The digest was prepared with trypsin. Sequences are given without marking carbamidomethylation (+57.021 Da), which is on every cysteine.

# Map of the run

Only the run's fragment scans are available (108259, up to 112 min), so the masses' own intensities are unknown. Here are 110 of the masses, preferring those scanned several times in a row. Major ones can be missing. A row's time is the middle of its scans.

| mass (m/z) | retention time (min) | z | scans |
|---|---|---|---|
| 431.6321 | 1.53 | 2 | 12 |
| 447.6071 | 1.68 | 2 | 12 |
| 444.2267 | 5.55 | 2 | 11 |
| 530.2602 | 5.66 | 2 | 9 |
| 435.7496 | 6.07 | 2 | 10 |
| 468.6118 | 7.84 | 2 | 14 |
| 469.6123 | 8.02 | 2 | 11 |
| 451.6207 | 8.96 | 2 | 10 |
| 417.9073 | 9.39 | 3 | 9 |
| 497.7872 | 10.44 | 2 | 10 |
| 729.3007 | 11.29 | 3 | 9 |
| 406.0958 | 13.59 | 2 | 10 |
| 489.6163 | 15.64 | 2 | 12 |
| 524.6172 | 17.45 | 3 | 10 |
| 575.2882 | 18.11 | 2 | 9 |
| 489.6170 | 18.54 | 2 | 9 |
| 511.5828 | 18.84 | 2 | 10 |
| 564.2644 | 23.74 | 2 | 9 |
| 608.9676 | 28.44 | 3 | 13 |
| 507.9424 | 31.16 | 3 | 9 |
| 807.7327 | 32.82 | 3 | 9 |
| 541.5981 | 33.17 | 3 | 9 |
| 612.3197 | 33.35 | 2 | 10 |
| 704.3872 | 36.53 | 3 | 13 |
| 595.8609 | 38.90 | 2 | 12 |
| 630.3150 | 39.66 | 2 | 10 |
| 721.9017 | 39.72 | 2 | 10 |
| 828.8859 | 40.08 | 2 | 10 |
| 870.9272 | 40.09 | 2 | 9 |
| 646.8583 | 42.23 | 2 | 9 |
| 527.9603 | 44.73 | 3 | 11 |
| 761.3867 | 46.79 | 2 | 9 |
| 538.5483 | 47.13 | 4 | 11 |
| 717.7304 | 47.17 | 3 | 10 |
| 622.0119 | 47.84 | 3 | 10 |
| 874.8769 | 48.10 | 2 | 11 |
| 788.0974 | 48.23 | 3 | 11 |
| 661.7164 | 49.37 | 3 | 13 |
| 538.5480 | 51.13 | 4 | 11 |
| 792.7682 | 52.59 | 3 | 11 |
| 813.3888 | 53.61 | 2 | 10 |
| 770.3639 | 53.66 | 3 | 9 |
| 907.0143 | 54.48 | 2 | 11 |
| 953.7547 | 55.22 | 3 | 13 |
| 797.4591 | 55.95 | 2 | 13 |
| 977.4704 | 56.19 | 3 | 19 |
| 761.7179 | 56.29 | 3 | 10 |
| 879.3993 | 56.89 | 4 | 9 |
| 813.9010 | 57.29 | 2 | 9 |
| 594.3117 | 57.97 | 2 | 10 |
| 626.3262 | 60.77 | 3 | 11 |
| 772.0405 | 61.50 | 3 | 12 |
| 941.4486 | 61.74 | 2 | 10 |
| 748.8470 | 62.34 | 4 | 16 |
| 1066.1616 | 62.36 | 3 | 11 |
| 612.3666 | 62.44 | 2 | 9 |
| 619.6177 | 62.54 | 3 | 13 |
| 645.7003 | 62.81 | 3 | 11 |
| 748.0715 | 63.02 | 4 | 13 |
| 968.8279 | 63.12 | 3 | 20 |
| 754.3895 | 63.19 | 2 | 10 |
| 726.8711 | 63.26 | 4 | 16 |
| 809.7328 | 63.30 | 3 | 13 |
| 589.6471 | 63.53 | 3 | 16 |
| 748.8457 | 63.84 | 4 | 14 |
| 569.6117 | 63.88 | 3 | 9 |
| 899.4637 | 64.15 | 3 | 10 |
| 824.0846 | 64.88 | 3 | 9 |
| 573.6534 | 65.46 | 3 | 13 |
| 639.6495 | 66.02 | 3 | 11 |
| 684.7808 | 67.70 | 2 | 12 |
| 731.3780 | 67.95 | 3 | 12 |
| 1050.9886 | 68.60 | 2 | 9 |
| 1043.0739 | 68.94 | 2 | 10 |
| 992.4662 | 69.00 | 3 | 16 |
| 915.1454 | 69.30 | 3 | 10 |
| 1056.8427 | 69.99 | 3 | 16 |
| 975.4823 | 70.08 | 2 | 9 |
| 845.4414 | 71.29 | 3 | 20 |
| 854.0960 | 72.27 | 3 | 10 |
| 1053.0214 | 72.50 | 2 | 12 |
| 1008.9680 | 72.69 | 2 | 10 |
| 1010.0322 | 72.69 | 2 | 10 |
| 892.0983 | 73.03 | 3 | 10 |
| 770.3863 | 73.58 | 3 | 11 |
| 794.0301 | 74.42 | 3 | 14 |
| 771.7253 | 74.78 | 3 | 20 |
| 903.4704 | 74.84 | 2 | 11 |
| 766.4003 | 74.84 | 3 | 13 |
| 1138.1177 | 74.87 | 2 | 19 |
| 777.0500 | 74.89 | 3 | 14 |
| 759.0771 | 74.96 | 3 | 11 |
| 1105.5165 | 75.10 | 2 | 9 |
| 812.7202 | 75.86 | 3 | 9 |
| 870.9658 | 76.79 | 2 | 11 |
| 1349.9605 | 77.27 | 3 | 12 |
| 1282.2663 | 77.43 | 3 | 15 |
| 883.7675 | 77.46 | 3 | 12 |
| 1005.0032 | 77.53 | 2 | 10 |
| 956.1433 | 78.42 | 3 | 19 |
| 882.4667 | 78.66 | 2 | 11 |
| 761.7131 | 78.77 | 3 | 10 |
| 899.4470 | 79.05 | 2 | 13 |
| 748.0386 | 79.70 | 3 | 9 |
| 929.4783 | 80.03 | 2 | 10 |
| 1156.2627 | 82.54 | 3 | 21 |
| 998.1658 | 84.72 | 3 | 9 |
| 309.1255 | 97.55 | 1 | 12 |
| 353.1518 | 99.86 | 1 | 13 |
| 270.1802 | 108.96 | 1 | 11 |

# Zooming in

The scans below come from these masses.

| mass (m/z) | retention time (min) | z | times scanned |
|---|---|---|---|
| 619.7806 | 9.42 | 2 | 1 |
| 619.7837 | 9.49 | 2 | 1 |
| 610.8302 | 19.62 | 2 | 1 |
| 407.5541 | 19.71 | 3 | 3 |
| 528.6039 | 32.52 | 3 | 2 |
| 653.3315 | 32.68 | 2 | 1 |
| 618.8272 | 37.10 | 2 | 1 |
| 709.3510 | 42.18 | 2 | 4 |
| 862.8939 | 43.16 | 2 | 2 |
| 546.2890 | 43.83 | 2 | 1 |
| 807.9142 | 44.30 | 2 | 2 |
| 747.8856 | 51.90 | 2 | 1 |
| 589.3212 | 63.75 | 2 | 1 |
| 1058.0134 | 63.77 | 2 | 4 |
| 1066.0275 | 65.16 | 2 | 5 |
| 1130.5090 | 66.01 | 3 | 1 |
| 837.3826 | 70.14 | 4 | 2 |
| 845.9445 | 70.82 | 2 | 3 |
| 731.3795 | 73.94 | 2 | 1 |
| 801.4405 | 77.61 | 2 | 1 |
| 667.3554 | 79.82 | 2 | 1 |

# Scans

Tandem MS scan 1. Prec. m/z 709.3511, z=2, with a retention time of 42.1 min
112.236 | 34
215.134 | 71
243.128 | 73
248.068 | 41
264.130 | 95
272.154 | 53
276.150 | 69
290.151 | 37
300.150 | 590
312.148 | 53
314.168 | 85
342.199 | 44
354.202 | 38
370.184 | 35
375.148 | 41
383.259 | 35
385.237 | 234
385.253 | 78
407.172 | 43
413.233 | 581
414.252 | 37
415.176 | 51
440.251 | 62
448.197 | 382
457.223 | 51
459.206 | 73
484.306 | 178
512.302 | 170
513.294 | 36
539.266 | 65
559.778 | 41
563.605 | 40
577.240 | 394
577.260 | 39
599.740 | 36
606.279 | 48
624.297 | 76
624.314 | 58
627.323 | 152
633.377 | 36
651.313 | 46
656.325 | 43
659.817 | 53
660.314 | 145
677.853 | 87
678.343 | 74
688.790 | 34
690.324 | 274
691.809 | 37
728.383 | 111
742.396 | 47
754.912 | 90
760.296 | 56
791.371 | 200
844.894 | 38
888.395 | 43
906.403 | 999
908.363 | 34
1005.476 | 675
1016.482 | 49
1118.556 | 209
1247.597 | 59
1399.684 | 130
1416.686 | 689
Putative IDs:
- VAELVDTLEGDEK 0.99
Fragment ions: 272.15 (a3), 276.15 (y2), 300.15 (b3), 314.17 (AEL internal), 342.20 (ELV internal), 413.23 (b4), 415.18 (LEGD internal), 448.20 (y4), 457.22 (ELVD internal), 459.21 (DTLE internal), 484.31 (a5), 512.30 (b5), 559.78 (y10++), 577.24 (y5), 624.30 (y11++), 627.32 (b6), 651.31 (y12-NH3++), 659.82 (y12++), 690.32 (y6), 728.38 (b7), 791.37 (y7), 888.40 (y8-H2O), 906.40 (y8), 1005.48 (y9), 1118.56 (y10), 1247.60 (y11)

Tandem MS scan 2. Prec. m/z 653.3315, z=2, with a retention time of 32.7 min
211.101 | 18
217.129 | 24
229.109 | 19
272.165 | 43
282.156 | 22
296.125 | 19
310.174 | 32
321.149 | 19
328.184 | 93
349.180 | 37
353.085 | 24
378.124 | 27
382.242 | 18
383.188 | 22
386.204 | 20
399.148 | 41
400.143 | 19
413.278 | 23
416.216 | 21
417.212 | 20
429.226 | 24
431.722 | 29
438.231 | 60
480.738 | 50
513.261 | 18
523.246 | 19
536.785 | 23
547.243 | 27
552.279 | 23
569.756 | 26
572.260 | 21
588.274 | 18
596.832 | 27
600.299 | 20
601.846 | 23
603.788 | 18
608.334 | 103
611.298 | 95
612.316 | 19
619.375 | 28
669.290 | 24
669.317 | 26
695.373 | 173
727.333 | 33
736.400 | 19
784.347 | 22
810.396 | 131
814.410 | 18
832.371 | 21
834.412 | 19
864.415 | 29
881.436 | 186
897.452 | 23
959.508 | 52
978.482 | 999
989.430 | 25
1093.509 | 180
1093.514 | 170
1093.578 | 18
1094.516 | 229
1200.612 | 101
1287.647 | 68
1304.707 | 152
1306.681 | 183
Putative IDs:
- VLDPADSGLQYK 0.99
Fragment ions: 310.17 (y2), 328.18 (b3), 399.15 (DPAD internal), 438.23 (y3), 480.74 (y9-H2O++), 608.33 (y5), 611.30 (b6), 695.37 (y6), 810.40 (y7), 881.44 (y8), 978.48 (y9), 1093.51 (y10), 1094.52 (y10 isotope)

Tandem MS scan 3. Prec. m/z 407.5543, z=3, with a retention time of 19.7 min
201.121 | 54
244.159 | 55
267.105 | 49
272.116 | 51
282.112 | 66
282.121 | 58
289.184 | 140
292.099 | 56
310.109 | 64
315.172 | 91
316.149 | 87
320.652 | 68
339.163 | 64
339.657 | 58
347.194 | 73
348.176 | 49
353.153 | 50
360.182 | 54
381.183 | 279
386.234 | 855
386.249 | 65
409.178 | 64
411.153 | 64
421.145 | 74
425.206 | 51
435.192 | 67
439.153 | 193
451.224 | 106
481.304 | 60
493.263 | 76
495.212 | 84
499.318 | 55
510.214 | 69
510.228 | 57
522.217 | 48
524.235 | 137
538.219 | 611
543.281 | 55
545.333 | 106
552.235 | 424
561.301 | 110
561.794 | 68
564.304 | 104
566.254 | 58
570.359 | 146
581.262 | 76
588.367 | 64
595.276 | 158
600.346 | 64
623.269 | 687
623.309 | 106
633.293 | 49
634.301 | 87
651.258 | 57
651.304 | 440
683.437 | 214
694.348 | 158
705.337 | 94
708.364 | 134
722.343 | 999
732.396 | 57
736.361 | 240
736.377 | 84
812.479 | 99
Putative IDs:
- VGDHELAIPAAK 0.99
Fragment ions: 201.12 (y2-NH3), 267.11 (HE internal), 289.18 (y3), 310.11 (GDH internal), 381.18 (a4), 386.23 (y4), 409.18 (b4), 439.15 (GDHE internal), 451.22 (HELA internal), 495.21 (DHEL internal), 499.32 (y5), 510.23 (a5), 538.22 (b5), 561.30 (y11++), 570.36 (y6), 623.31 (a6), 633.29 (b6-H2O), 651.30 (b6), 683.44 (y7), 694.35 (a7), 722.34 (b7), 812.48 (y8)

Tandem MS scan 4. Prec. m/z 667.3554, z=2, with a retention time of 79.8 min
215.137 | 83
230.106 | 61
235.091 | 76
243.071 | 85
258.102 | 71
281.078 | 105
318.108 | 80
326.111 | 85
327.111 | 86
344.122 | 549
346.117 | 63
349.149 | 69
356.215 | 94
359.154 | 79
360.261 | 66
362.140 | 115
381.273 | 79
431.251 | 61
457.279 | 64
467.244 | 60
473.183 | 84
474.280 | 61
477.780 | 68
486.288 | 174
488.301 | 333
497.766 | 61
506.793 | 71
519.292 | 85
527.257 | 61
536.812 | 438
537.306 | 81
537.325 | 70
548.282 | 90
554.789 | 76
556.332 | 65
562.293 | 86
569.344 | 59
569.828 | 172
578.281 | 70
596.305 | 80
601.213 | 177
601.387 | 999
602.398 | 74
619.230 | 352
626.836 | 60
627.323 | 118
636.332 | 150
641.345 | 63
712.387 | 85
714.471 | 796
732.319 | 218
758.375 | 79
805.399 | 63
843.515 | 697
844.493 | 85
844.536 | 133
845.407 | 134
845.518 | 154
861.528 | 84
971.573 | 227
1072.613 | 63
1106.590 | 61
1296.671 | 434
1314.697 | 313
Putative IDs: not identified

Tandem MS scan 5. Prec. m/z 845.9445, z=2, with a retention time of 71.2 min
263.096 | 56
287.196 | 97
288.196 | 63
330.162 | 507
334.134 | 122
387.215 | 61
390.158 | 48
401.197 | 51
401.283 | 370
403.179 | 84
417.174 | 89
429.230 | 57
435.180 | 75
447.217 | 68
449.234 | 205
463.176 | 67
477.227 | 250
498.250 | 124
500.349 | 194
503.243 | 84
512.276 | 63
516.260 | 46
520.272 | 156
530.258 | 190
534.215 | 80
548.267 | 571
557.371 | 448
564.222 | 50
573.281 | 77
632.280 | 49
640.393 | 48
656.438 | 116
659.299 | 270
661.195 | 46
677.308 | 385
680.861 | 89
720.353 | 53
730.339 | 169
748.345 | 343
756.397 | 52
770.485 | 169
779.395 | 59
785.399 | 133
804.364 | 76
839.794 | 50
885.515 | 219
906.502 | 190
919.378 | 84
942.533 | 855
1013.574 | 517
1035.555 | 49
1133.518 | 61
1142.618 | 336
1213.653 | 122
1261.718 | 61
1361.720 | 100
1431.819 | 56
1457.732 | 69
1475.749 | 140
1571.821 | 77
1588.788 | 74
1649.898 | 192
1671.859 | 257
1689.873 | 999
Putative IDs:
- IDVTQVEPGKPFIFT 0.40
Fragment ions: 429.23 (b4), 785.40 (b7), 906.50 (y8), 1035.56 (y9), 1571.82 (b14)

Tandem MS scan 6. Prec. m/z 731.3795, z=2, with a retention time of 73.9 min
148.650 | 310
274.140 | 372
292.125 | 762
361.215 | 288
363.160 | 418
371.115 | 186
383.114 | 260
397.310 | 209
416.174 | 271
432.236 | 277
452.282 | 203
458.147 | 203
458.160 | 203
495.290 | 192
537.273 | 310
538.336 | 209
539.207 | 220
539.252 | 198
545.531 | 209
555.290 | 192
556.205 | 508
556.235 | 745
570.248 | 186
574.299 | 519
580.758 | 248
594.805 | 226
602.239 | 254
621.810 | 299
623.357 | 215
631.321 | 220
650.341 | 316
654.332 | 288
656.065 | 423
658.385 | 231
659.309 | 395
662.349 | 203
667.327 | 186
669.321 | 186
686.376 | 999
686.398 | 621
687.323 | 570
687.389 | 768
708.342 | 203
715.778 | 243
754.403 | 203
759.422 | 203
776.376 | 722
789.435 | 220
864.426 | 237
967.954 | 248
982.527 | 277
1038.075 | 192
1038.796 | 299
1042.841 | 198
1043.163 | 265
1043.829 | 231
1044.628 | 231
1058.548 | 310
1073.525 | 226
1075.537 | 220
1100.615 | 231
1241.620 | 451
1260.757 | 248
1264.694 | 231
Putative IDs:
- SFGAPLITNDGVSIA 0.55
Fragment ions: 292.13 (b3), 363.16 (b4), 555.29 (b6-H2O), 658.39 (a7), 686.38 (b7), 776.38 (y8), 1073.53 (b11), 1241.62 (b13-H2O)

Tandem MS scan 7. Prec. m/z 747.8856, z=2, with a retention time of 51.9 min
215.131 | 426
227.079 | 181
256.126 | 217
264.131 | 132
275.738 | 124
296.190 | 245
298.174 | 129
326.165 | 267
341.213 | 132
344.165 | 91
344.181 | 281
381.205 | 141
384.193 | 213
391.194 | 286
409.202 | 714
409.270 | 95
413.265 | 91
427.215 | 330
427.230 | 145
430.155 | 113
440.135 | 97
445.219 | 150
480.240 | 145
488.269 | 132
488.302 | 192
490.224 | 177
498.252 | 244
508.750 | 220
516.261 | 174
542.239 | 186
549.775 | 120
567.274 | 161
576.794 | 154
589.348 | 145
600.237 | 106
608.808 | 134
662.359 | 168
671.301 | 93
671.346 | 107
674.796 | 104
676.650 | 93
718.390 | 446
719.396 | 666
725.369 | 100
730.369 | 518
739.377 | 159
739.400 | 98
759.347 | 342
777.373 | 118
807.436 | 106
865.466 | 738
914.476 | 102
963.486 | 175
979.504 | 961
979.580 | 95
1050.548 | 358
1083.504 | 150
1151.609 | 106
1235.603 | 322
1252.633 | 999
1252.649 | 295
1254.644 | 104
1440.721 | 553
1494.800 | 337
Putative IDs:
- EITTANFETEVLK 0.99
Fragment ions: 326.17 (b3-H2O), 344.18 (b3), 427.22 (b4-H2O), 488.27 (a5), 488.30 (y4), 498.25 (b5-H2O), 516.26 (b5), 589.35 (y5), 718.39 (y6), 739.38 (parent-NH3++), 777.37 (b7), 865.47 (y7), 979.50 (y8), 1050.55 (y9), 1151.61 (y10), 1235.60 (b11), 1252.65 (y11)

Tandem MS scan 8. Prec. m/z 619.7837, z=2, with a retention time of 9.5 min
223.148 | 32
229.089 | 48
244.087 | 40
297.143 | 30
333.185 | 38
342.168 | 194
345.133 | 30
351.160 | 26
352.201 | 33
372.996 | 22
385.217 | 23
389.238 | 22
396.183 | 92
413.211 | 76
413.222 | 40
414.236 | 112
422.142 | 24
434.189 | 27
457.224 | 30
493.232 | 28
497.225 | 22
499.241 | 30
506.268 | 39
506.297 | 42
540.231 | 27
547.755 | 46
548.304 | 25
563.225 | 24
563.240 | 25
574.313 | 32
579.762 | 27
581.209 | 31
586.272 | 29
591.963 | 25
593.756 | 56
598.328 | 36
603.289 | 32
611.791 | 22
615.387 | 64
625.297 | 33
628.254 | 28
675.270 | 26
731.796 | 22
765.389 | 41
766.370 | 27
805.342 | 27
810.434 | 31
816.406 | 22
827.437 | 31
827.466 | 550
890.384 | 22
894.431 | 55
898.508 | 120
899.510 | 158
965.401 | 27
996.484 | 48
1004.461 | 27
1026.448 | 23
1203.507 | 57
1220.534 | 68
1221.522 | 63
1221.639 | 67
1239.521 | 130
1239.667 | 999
Putative IDs:
- DQTEAM[+15.9949]TLGTR 0.45
Fragment ions: 333.19 (y3), 628.25 (b6-CH4SO), 765.39 (y7), 894.43 (y8)

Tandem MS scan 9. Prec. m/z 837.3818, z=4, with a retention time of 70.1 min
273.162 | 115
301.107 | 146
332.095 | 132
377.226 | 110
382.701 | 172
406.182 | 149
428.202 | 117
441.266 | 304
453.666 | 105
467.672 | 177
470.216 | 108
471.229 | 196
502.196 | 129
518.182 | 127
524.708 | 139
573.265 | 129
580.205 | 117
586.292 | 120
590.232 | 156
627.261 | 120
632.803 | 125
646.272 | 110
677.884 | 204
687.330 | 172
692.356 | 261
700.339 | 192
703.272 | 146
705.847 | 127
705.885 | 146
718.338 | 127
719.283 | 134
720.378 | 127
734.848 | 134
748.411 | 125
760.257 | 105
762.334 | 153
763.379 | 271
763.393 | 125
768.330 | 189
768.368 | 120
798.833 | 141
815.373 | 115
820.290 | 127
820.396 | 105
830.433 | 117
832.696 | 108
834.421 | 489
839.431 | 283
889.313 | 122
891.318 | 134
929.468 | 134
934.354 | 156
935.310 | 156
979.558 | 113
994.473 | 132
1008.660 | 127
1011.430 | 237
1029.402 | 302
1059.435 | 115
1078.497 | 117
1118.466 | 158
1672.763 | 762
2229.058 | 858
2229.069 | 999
Putative IDs:
- ELMNGCDNLAPEFSEEAIGHNALAAGFQGQR 0.60
Fragment ions: 470.22 (b4-H2O), 471.23 (y4-NH3), 692.36 (y6), 720.38 (y14++), 763.38 (y7), 820.29 (b7), 834.42 (y8), 934.35 (b8), 1029.40 (b9-H2O), 1118.47 (b10), 2229.07 (y21)

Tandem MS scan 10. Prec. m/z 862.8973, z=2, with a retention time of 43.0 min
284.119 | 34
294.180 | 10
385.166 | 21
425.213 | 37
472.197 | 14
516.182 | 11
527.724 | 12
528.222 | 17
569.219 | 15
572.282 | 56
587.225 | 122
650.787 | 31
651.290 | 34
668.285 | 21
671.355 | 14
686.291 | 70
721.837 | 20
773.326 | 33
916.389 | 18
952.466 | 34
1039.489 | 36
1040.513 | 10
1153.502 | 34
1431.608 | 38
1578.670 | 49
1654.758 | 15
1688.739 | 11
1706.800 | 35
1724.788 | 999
Putative IDs: unidentified

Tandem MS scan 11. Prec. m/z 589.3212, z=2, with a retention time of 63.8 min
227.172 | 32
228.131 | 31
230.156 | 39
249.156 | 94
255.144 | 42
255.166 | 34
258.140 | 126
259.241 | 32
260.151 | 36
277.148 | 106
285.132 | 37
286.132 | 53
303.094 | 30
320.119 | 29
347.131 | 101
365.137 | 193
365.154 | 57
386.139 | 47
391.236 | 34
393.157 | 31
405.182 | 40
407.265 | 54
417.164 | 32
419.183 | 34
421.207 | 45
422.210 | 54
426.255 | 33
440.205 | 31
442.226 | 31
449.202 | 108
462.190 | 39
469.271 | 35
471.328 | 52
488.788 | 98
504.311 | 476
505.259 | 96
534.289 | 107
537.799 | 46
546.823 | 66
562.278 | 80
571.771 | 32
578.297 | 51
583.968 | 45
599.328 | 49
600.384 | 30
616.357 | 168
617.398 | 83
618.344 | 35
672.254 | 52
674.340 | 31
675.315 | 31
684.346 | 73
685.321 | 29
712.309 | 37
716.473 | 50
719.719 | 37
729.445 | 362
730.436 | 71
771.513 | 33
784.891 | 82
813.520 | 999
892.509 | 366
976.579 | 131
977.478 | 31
Putative IDs:
- NSYPVLPIFK 0.90
Fragment ions: 277.15 (y2-NH3), 347.13 (b3-H2O), 365.14 (b3), 407.27 (y3), 462.19 (b4), 488.79 (y8++), 504.31 (y4), 600.38 (y5-NH3), 617.40 (y5), 674.34 (b6), 716.47 (y6), 813.52 (y7), 976.58 (y8)

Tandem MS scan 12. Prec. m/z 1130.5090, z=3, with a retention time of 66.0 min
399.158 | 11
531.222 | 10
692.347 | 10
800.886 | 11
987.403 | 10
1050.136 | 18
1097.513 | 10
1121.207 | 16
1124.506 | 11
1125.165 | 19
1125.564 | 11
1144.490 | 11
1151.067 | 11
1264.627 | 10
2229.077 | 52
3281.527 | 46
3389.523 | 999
Putative IDs:
- [+43.0058]-ELMNGCDNLAPEFSEEAIGHNALAAGFQGQR 0.35
Fragment ions: 531.22 (b4), 692.35 (y6), 1124.51 (parent-H2O+++), 2229.08 (y21), 3389.52 (parent)

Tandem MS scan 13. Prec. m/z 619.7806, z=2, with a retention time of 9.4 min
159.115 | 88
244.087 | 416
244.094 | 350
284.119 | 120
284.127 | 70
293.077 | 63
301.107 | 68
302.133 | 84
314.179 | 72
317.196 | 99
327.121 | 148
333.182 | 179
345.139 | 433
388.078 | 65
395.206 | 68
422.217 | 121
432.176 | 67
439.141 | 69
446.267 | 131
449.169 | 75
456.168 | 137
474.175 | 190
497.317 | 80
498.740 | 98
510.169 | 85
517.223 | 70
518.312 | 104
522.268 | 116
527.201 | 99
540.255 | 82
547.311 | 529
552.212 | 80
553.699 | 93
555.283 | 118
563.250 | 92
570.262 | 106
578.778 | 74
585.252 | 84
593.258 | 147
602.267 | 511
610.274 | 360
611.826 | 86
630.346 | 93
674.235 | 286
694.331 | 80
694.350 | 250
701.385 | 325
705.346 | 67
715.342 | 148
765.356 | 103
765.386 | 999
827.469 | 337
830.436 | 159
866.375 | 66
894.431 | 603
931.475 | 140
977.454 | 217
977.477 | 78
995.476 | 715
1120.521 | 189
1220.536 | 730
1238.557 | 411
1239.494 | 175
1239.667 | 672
Putative IDs:
- DQTEAM[+15.9949]TLGTR 0.99
Fragment ions: 244.09 (b2), 302.13 (TEA internal), 327.12 (b3-H2O), 333.18 (y3), 345.14 (b3), 446.27 (y4), 449.17 (TEAM[+15.9949] internal), 456.17 (b4-H2O), 474.18 (b4), 527.20 (b5-H2O), 547.31 (y5), 674.24 (b6-H2O), 694.35 (y6), 701.39 (y7-CH4SO), 765.39 (y7), 894.43 (y8), 931.48 (y9-CH4SO), 977.48 (y9-H2O), 995.48 (y9), 1238.56 (parent)

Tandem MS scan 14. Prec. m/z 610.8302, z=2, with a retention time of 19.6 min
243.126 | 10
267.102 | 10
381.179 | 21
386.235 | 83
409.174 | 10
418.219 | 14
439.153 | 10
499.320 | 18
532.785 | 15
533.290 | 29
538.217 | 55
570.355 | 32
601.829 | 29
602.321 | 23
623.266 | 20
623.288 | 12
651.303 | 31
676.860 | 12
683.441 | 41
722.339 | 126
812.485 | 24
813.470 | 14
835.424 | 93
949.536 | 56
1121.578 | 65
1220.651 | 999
Same neutral mass as scan 3, in a different charge state and at about the same time. Recurring here: scan 3's b5, b6, b7, y4, y5, y6, y7 and y8.
Putative IDs:
- VGDHELAIPAAK 0.99
Fragment ions: 386.24 (y4), 409.17 (b4), 418.22 (b8++), 439.15 (GDHE internal), 499.32 (y5), 532.79 (y10++), 538.22 (b5), 570.36 (y6), 601.83 (parent-H2O++), 602.32 (parent-NH3++), 651.30 (b6), 683.44 (y7), 722.34 (b7), 812.49 (y8), 835.42 (b8), 949.54 (y9), 1121.58 (y11), 1220.65 (parent)

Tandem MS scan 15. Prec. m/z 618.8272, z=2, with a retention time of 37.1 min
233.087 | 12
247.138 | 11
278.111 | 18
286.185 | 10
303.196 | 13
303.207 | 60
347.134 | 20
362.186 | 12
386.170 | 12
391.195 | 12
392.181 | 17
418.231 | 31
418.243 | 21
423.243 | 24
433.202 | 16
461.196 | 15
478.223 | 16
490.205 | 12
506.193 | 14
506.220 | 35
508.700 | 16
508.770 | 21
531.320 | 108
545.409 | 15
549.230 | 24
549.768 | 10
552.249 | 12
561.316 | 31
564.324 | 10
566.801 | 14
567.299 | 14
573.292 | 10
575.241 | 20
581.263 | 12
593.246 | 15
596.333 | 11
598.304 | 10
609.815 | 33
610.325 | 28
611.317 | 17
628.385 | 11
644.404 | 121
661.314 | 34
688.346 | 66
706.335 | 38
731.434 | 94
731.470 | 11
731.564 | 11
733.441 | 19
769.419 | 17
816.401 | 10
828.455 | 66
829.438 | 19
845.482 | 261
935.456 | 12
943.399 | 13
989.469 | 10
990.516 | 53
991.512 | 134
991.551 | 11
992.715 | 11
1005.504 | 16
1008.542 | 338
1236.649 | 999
Putative IDs:
- DIYNSLLDKR 0.99
Fragment ions: 278.11 (YN internal), 286.19 (y2-NH3), 391.20 (IYN internal), 392.18 (b3), 418.24 (y3), 423.24 (y7++), 478.22 (a4), 506.22 (b4), 531.32 (y4), 561.32 (y9++), 575.24 (b5-H2O), 593.25 (b5), 644.40 (y5), 706.34 (b6), 731.43 (y6), 828.46 (y7-NH3), 845.48 (y7), 991.51 (y8-NH3), 1008.54 (y8), 1236.65 (parent)

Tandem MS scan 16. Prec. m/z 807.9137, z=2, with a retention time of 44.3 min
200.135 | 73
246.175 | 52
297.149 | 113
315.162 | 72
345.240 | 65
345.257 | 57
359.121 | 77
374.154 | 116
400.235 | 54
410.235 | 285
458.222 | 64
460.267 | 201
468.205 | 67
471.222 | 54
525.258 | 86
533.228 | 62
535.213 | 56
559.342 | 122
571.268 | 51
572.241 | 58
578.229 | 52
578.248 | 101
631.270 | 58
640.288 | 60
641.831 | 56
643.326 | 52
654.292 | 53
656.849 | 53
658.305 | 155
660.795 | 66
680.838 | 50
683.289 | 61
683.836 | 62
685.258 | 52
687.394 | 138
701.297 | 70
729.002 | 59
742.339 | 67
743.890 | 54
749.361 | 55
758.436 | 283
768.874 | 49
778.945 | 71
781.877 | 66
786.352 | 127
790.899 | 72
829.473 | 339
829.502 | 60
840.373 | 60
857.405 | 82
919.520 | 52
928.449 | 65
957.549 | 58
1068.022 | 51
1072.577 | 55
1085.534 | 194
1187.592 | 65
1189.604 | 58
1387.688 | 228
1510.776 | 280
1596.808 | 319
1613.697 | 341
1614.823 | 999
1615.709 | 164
Putative IDs:
- NLSIDDQAAQVDVVK 0.99
Fragment ions: 315.16 (b3), 345.26 (y3), 359.12 (DDQ internal), 410.24 (b4-H2O), 525.26 (b5-H2O), 559.34 (y5), 640.29 (b6-H2O), 641.83 (y12-H2O++), 658.31 (b6), 687.39 (y6), 758.44 (y7), 786.35 (b7), 829.47 (y8), 840.37 (b8-NH3), 857.41 (b8), 928.45 (b9), 957.55 (y9), 1072.58 (y10), 1187.59 (y11), 1387.69 (y13), 1614.82 (parent)

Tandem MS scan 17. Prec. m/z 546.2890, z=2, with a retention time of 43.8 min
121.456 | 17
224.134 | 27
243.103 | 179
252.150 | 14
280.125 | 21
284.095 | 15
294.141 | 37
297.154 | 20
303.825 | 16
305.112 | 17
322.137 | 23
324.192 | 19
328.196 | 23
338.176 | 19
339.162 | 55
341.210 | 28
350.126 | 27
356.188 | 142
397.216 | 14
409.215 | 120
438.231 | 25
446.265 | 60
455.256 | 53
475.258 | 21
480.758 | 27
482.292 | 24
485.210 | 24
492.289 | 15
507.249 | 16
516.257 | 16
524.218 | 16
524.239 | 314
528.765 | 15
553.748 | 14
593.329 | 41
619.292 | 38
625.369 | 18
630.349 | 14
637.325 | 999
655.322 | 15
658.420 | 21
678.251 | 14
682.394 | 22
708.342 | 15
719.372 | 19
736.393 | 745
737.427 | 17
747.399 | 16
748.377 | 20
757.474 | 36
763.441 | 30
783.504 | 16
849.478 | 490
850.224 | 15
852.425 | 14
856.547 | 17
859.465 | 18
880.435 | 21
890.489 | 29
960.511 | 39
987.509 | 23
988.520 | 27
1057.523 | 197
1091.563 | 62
Putative IDs:
- NQLVLDFSR 0.99
Fragment ions: 243.10 (b2), 328.20 (a3), 338.18 (b3-H2O), 339.16 (b3-NH3), 356.19 (b3), 409.22 (y3), 438.23 (b4-NH3), 455.26 (b4), 480.76 (y8-NH3++), 524.24 (y4), 637.33 (y5), 719.37 (y6-NH3), 736.39 (y6), 849.48 (y7), 960.51 (y8-NH3)

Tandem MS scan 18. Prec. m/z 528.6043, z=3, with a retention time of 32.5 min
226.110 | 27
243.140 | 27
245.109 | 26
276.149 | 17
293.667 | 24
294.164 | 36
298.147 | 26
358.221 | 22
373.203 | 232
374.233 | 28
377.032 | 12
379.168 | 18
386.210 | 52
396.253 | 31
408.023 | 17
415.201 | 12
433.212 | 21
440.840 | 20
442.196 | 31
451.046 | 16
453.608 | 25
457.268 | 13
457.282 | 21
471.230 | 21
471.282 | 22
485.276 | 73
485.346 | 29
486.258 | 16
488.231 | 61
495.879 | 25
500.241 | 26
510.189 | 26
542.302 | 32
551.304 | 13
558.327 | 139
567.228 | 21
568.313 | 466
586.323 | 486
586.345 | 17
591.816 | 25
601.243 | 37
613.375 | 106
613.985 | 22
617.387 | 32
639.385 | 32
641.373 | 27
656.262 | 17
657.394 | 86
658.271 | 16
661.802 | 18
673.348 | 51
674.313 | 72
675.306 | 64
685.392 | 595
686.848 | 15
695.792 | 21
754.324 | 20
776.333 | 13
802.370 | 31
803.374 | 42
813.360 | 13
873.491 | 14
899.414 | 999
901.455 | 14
Putative IDs:
- RGTAVTVPQWDPEK 0.99
Fragment ions: 243.14 (b5++), 276.15 (y2), 293.67 (b6++), 298.15 (b3-NH3), 373.20 (y3), 386.21 (b4), 457.28 (a5), 485.28 (b5), 488.23 (y4), 558.33 (a6), 568.31 (b6-H2O), 586.32 (b6), 657.39 (a7), 674.31 (y5), 685.39 (b7), 802.37 (y6), 899.41 (y7)

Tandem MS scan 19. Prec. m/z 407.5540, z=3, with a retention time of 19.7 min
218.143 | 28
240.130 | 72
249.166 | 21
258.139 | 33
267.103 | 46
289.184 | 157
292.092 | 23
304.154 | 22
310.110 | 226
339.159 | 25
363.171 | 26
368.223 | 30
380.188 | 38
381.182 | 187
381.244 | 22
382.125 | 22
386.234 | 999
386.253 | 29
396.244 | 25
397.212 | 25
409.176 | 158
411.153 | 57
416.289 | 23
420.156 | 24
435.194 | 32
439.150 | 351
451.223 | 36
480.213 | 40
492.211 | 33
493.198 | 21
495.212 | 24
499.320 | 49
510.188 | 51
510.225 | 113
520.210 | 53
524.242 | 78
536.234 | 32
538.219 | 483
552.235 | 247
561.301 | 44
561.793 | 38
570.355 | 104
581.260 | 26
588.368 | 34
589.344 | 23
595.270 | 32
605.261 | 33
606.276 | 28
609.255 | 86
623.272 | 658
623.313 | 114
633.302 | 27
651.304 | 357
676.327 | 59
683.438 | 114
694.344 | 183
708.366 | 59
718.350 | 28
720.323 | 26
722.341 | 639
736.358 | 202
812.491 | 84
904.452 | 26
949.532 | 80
Same precursor as scan 3 and at about the same time. The peaks in common include scan 3's b7, y3, y4, y5, y6, y7, y8 and y11++.
Putative IDs:
- VGDHELAIPAAK 0.99
Fragment ions: 218.14 (y2), 240.13 (PAA internal), 289.18 (y3), 310.11 (GDH internal), 368.22 (y4-H2O), 380.19 (HEL internal), 381.18 (a4), 386.23 (y4), 409.18 (b4), 439.15 (GDHE internal), 451.22 (HELA internal), 495.21 (DHEL internal), 499.32 (y5), 510.23 (a5), 520.21 (b5-H2O), 538.22 (b5), 561.30 (y11++), 570.36 (y6), 623.31 (a6), 633.30 (b6-H2O), 651.30 (b6), 683.44 (y7), 694.34 (a7), 722.34 (b7), 812.49 (y8), 949.53 (y9)

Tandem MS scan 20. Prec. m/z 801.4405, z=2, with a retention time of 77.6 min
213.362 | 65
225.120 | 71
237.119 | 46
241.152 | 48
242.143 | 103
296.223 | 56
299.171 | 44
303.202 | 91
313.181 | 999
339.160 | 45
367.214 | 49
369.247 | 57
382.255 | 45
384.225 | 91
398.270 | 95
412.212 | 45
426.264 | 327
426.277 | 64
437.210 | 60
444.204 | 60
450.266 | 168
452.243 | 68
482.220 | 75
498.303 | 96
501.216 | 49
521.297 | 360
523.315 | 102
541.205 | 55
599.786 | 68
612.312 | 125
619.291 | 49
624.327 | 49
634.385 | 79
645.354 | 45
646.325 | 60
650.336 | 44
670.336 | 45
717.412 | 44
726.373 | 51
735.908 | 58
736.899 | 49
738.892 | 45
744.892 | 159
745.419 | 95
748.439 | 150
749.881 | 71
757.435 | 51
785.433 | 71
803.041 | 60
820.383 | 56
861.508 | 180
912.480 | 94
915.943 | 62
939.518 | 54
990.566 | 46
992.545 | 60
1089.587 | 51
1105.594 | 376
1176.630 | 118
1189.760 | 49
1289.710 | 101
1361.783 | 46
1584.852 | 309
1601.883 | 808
Putative IDs:
- LQALADELNLAFGVK 0.99
Fragment ions: 225.12 (b2-NH3), 299.17 (NLA internal), 303.20 (y3), 313.18 (b3), 384.23 (QALA internal), 426.28 (b4), 450.27 (y4), 634.39 (y6), 645.35 (y12++), 735.91 (y14-H2O++), 744.89 (y14++), 748.44 (y7), 861.51 (y8), 990.57 (y9), 1105.59 (y10), 1176.63 (y11), 1289.71 (y12), 1601.88 (parent)

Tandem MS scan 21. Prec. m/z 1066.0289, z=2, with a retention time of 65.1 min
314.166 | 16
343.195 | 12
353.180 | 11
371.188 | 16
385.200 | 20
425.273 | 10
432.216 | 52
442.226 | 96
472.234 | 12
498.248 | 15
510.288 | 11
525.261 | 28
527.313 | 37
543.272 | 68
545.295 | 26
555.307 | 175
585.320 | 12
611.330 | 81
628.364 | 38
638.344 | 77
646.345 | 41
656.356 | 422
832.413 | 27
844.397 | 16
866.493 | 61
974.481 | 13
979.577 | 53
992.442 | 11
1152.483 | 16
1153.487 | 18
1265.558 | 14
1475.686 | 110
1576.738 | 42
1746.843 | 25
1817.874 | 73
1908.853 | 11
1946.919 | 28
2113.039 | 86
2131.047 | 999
Putative IDs:
- AIEAGLTPILCCGETLEQR 0.99
Fragment ions: 314.17 (b3), 343.20 (AGLT internal), 353.18 (LEQ-H2O internal), 371.19 (LEQ internal), 385.20 (b4), 425.27 (LTPI internal), 432.22 (y3), 442.23 (b5), 472.23 (TLEQ internal), 527.31 (a6), 545.30 (y4), 555.31 (b6), 628.36 (a7), 638.34 (b7-H2O), 646.35 (y5), 656.36 (b7), 832.41 (y7), 866.49 (b9), 979.58 (b10), 992.44 (y8), 1152.48 (y9), 1153.49 (y9 isotope), 1265.56 (y10), 1475.69 (y12), 1576.74 (y13), 1746.84 (y15), 1817.87 (y16), 1946.92 (y17), 2131.05 (parent)

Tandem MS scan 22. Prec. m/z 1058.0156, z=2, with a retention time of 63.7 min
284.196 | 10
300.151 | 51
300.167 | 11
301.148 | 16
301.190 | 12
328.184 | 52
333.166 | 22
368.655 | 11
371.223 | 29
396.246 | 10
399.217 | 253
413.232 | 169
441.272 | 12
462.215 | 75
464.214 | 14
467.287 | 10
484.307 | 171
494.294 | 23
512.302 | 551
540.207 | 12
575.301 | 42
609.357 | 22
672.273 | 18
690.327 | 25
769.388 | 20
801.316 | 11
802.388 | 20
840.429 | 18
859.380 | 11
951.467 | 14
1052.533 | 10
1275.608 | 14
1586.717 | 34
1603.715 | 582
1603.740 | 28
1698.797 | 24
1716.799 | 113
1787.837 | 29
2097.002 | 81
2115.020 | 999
Putative IDs:
- VDLALPCATQNELDIEDAK 0.99
Fragment ions: 300.15 (DLA internal), 301.15 (ATQ internal), 328.18 (b3), 399.22 (b4), 462.22 (y4), 484.31 (a5), 494.29 (b5-H2O), 512.30 (b5), 575.30 (y5), 609.36 (b6), 672.27 (PCATQN internal), 690.33 (y6), 769.39 (b7), 840.43 (b8), 1275.61 (y11), 1603.72 (y14), 1698.80 (y15-H2O), 1716.80 (y15), 1787.84 (y16), 2115.02 (parent)

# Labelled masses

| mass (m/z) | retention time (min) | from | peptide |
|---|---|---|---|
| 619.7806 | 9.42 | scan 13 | DQTEAM[+15.9949]TLGTR |
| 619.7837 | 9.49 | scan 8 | DQTEAM[+15.9949]TLGTR (only a guess) |
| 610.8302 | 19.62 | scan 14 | VGDHELAIPAAK |
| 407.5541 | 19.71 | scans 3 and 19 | VGDHELAIPAAK |
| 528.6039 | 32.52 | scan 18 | RGTAVTVPQWDPEK |
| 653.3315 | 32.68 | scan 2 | VLDPADSGLQYK |
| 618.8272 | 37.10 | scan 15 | DIYNSLLDKR |
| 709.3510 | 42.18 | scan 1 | VAELVDTLEGDEK |
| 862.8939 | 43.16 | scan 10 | not assigned |
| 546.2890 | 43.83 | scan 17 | NQLVLDFSR |
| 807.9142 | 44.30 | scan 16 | NLSIDDQAAQVDVVK |
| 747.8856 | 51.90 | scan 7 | EITTANFETEVLK |
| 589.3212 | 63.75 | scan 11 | NSYPVLPIFK |
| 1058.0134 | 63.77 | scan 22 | VDLALPCATQNELDIEDAK |
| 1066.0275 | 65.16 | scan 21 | AIEAGLTPILCCGETLEQR |
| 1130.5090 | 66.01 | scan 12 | [+43.0058]-ELMNGCDNLAPEFSEEAIGHNALAAGFQGQR (only a guess) |
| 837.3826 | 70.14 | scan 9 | ELMNGCDNLAPEFSEEAIGHNALAAGFQGQR (uncertain) |
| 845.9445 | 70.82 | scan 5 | IDVTQVEPGKPFIFT (only a guess) |
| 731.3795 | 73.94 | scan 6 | SFGAPLITNDGVSIA (uncertain) |
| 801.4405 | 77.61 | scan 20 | LQALADELNLAFGVK |
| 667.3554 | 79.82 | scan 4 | not assigned |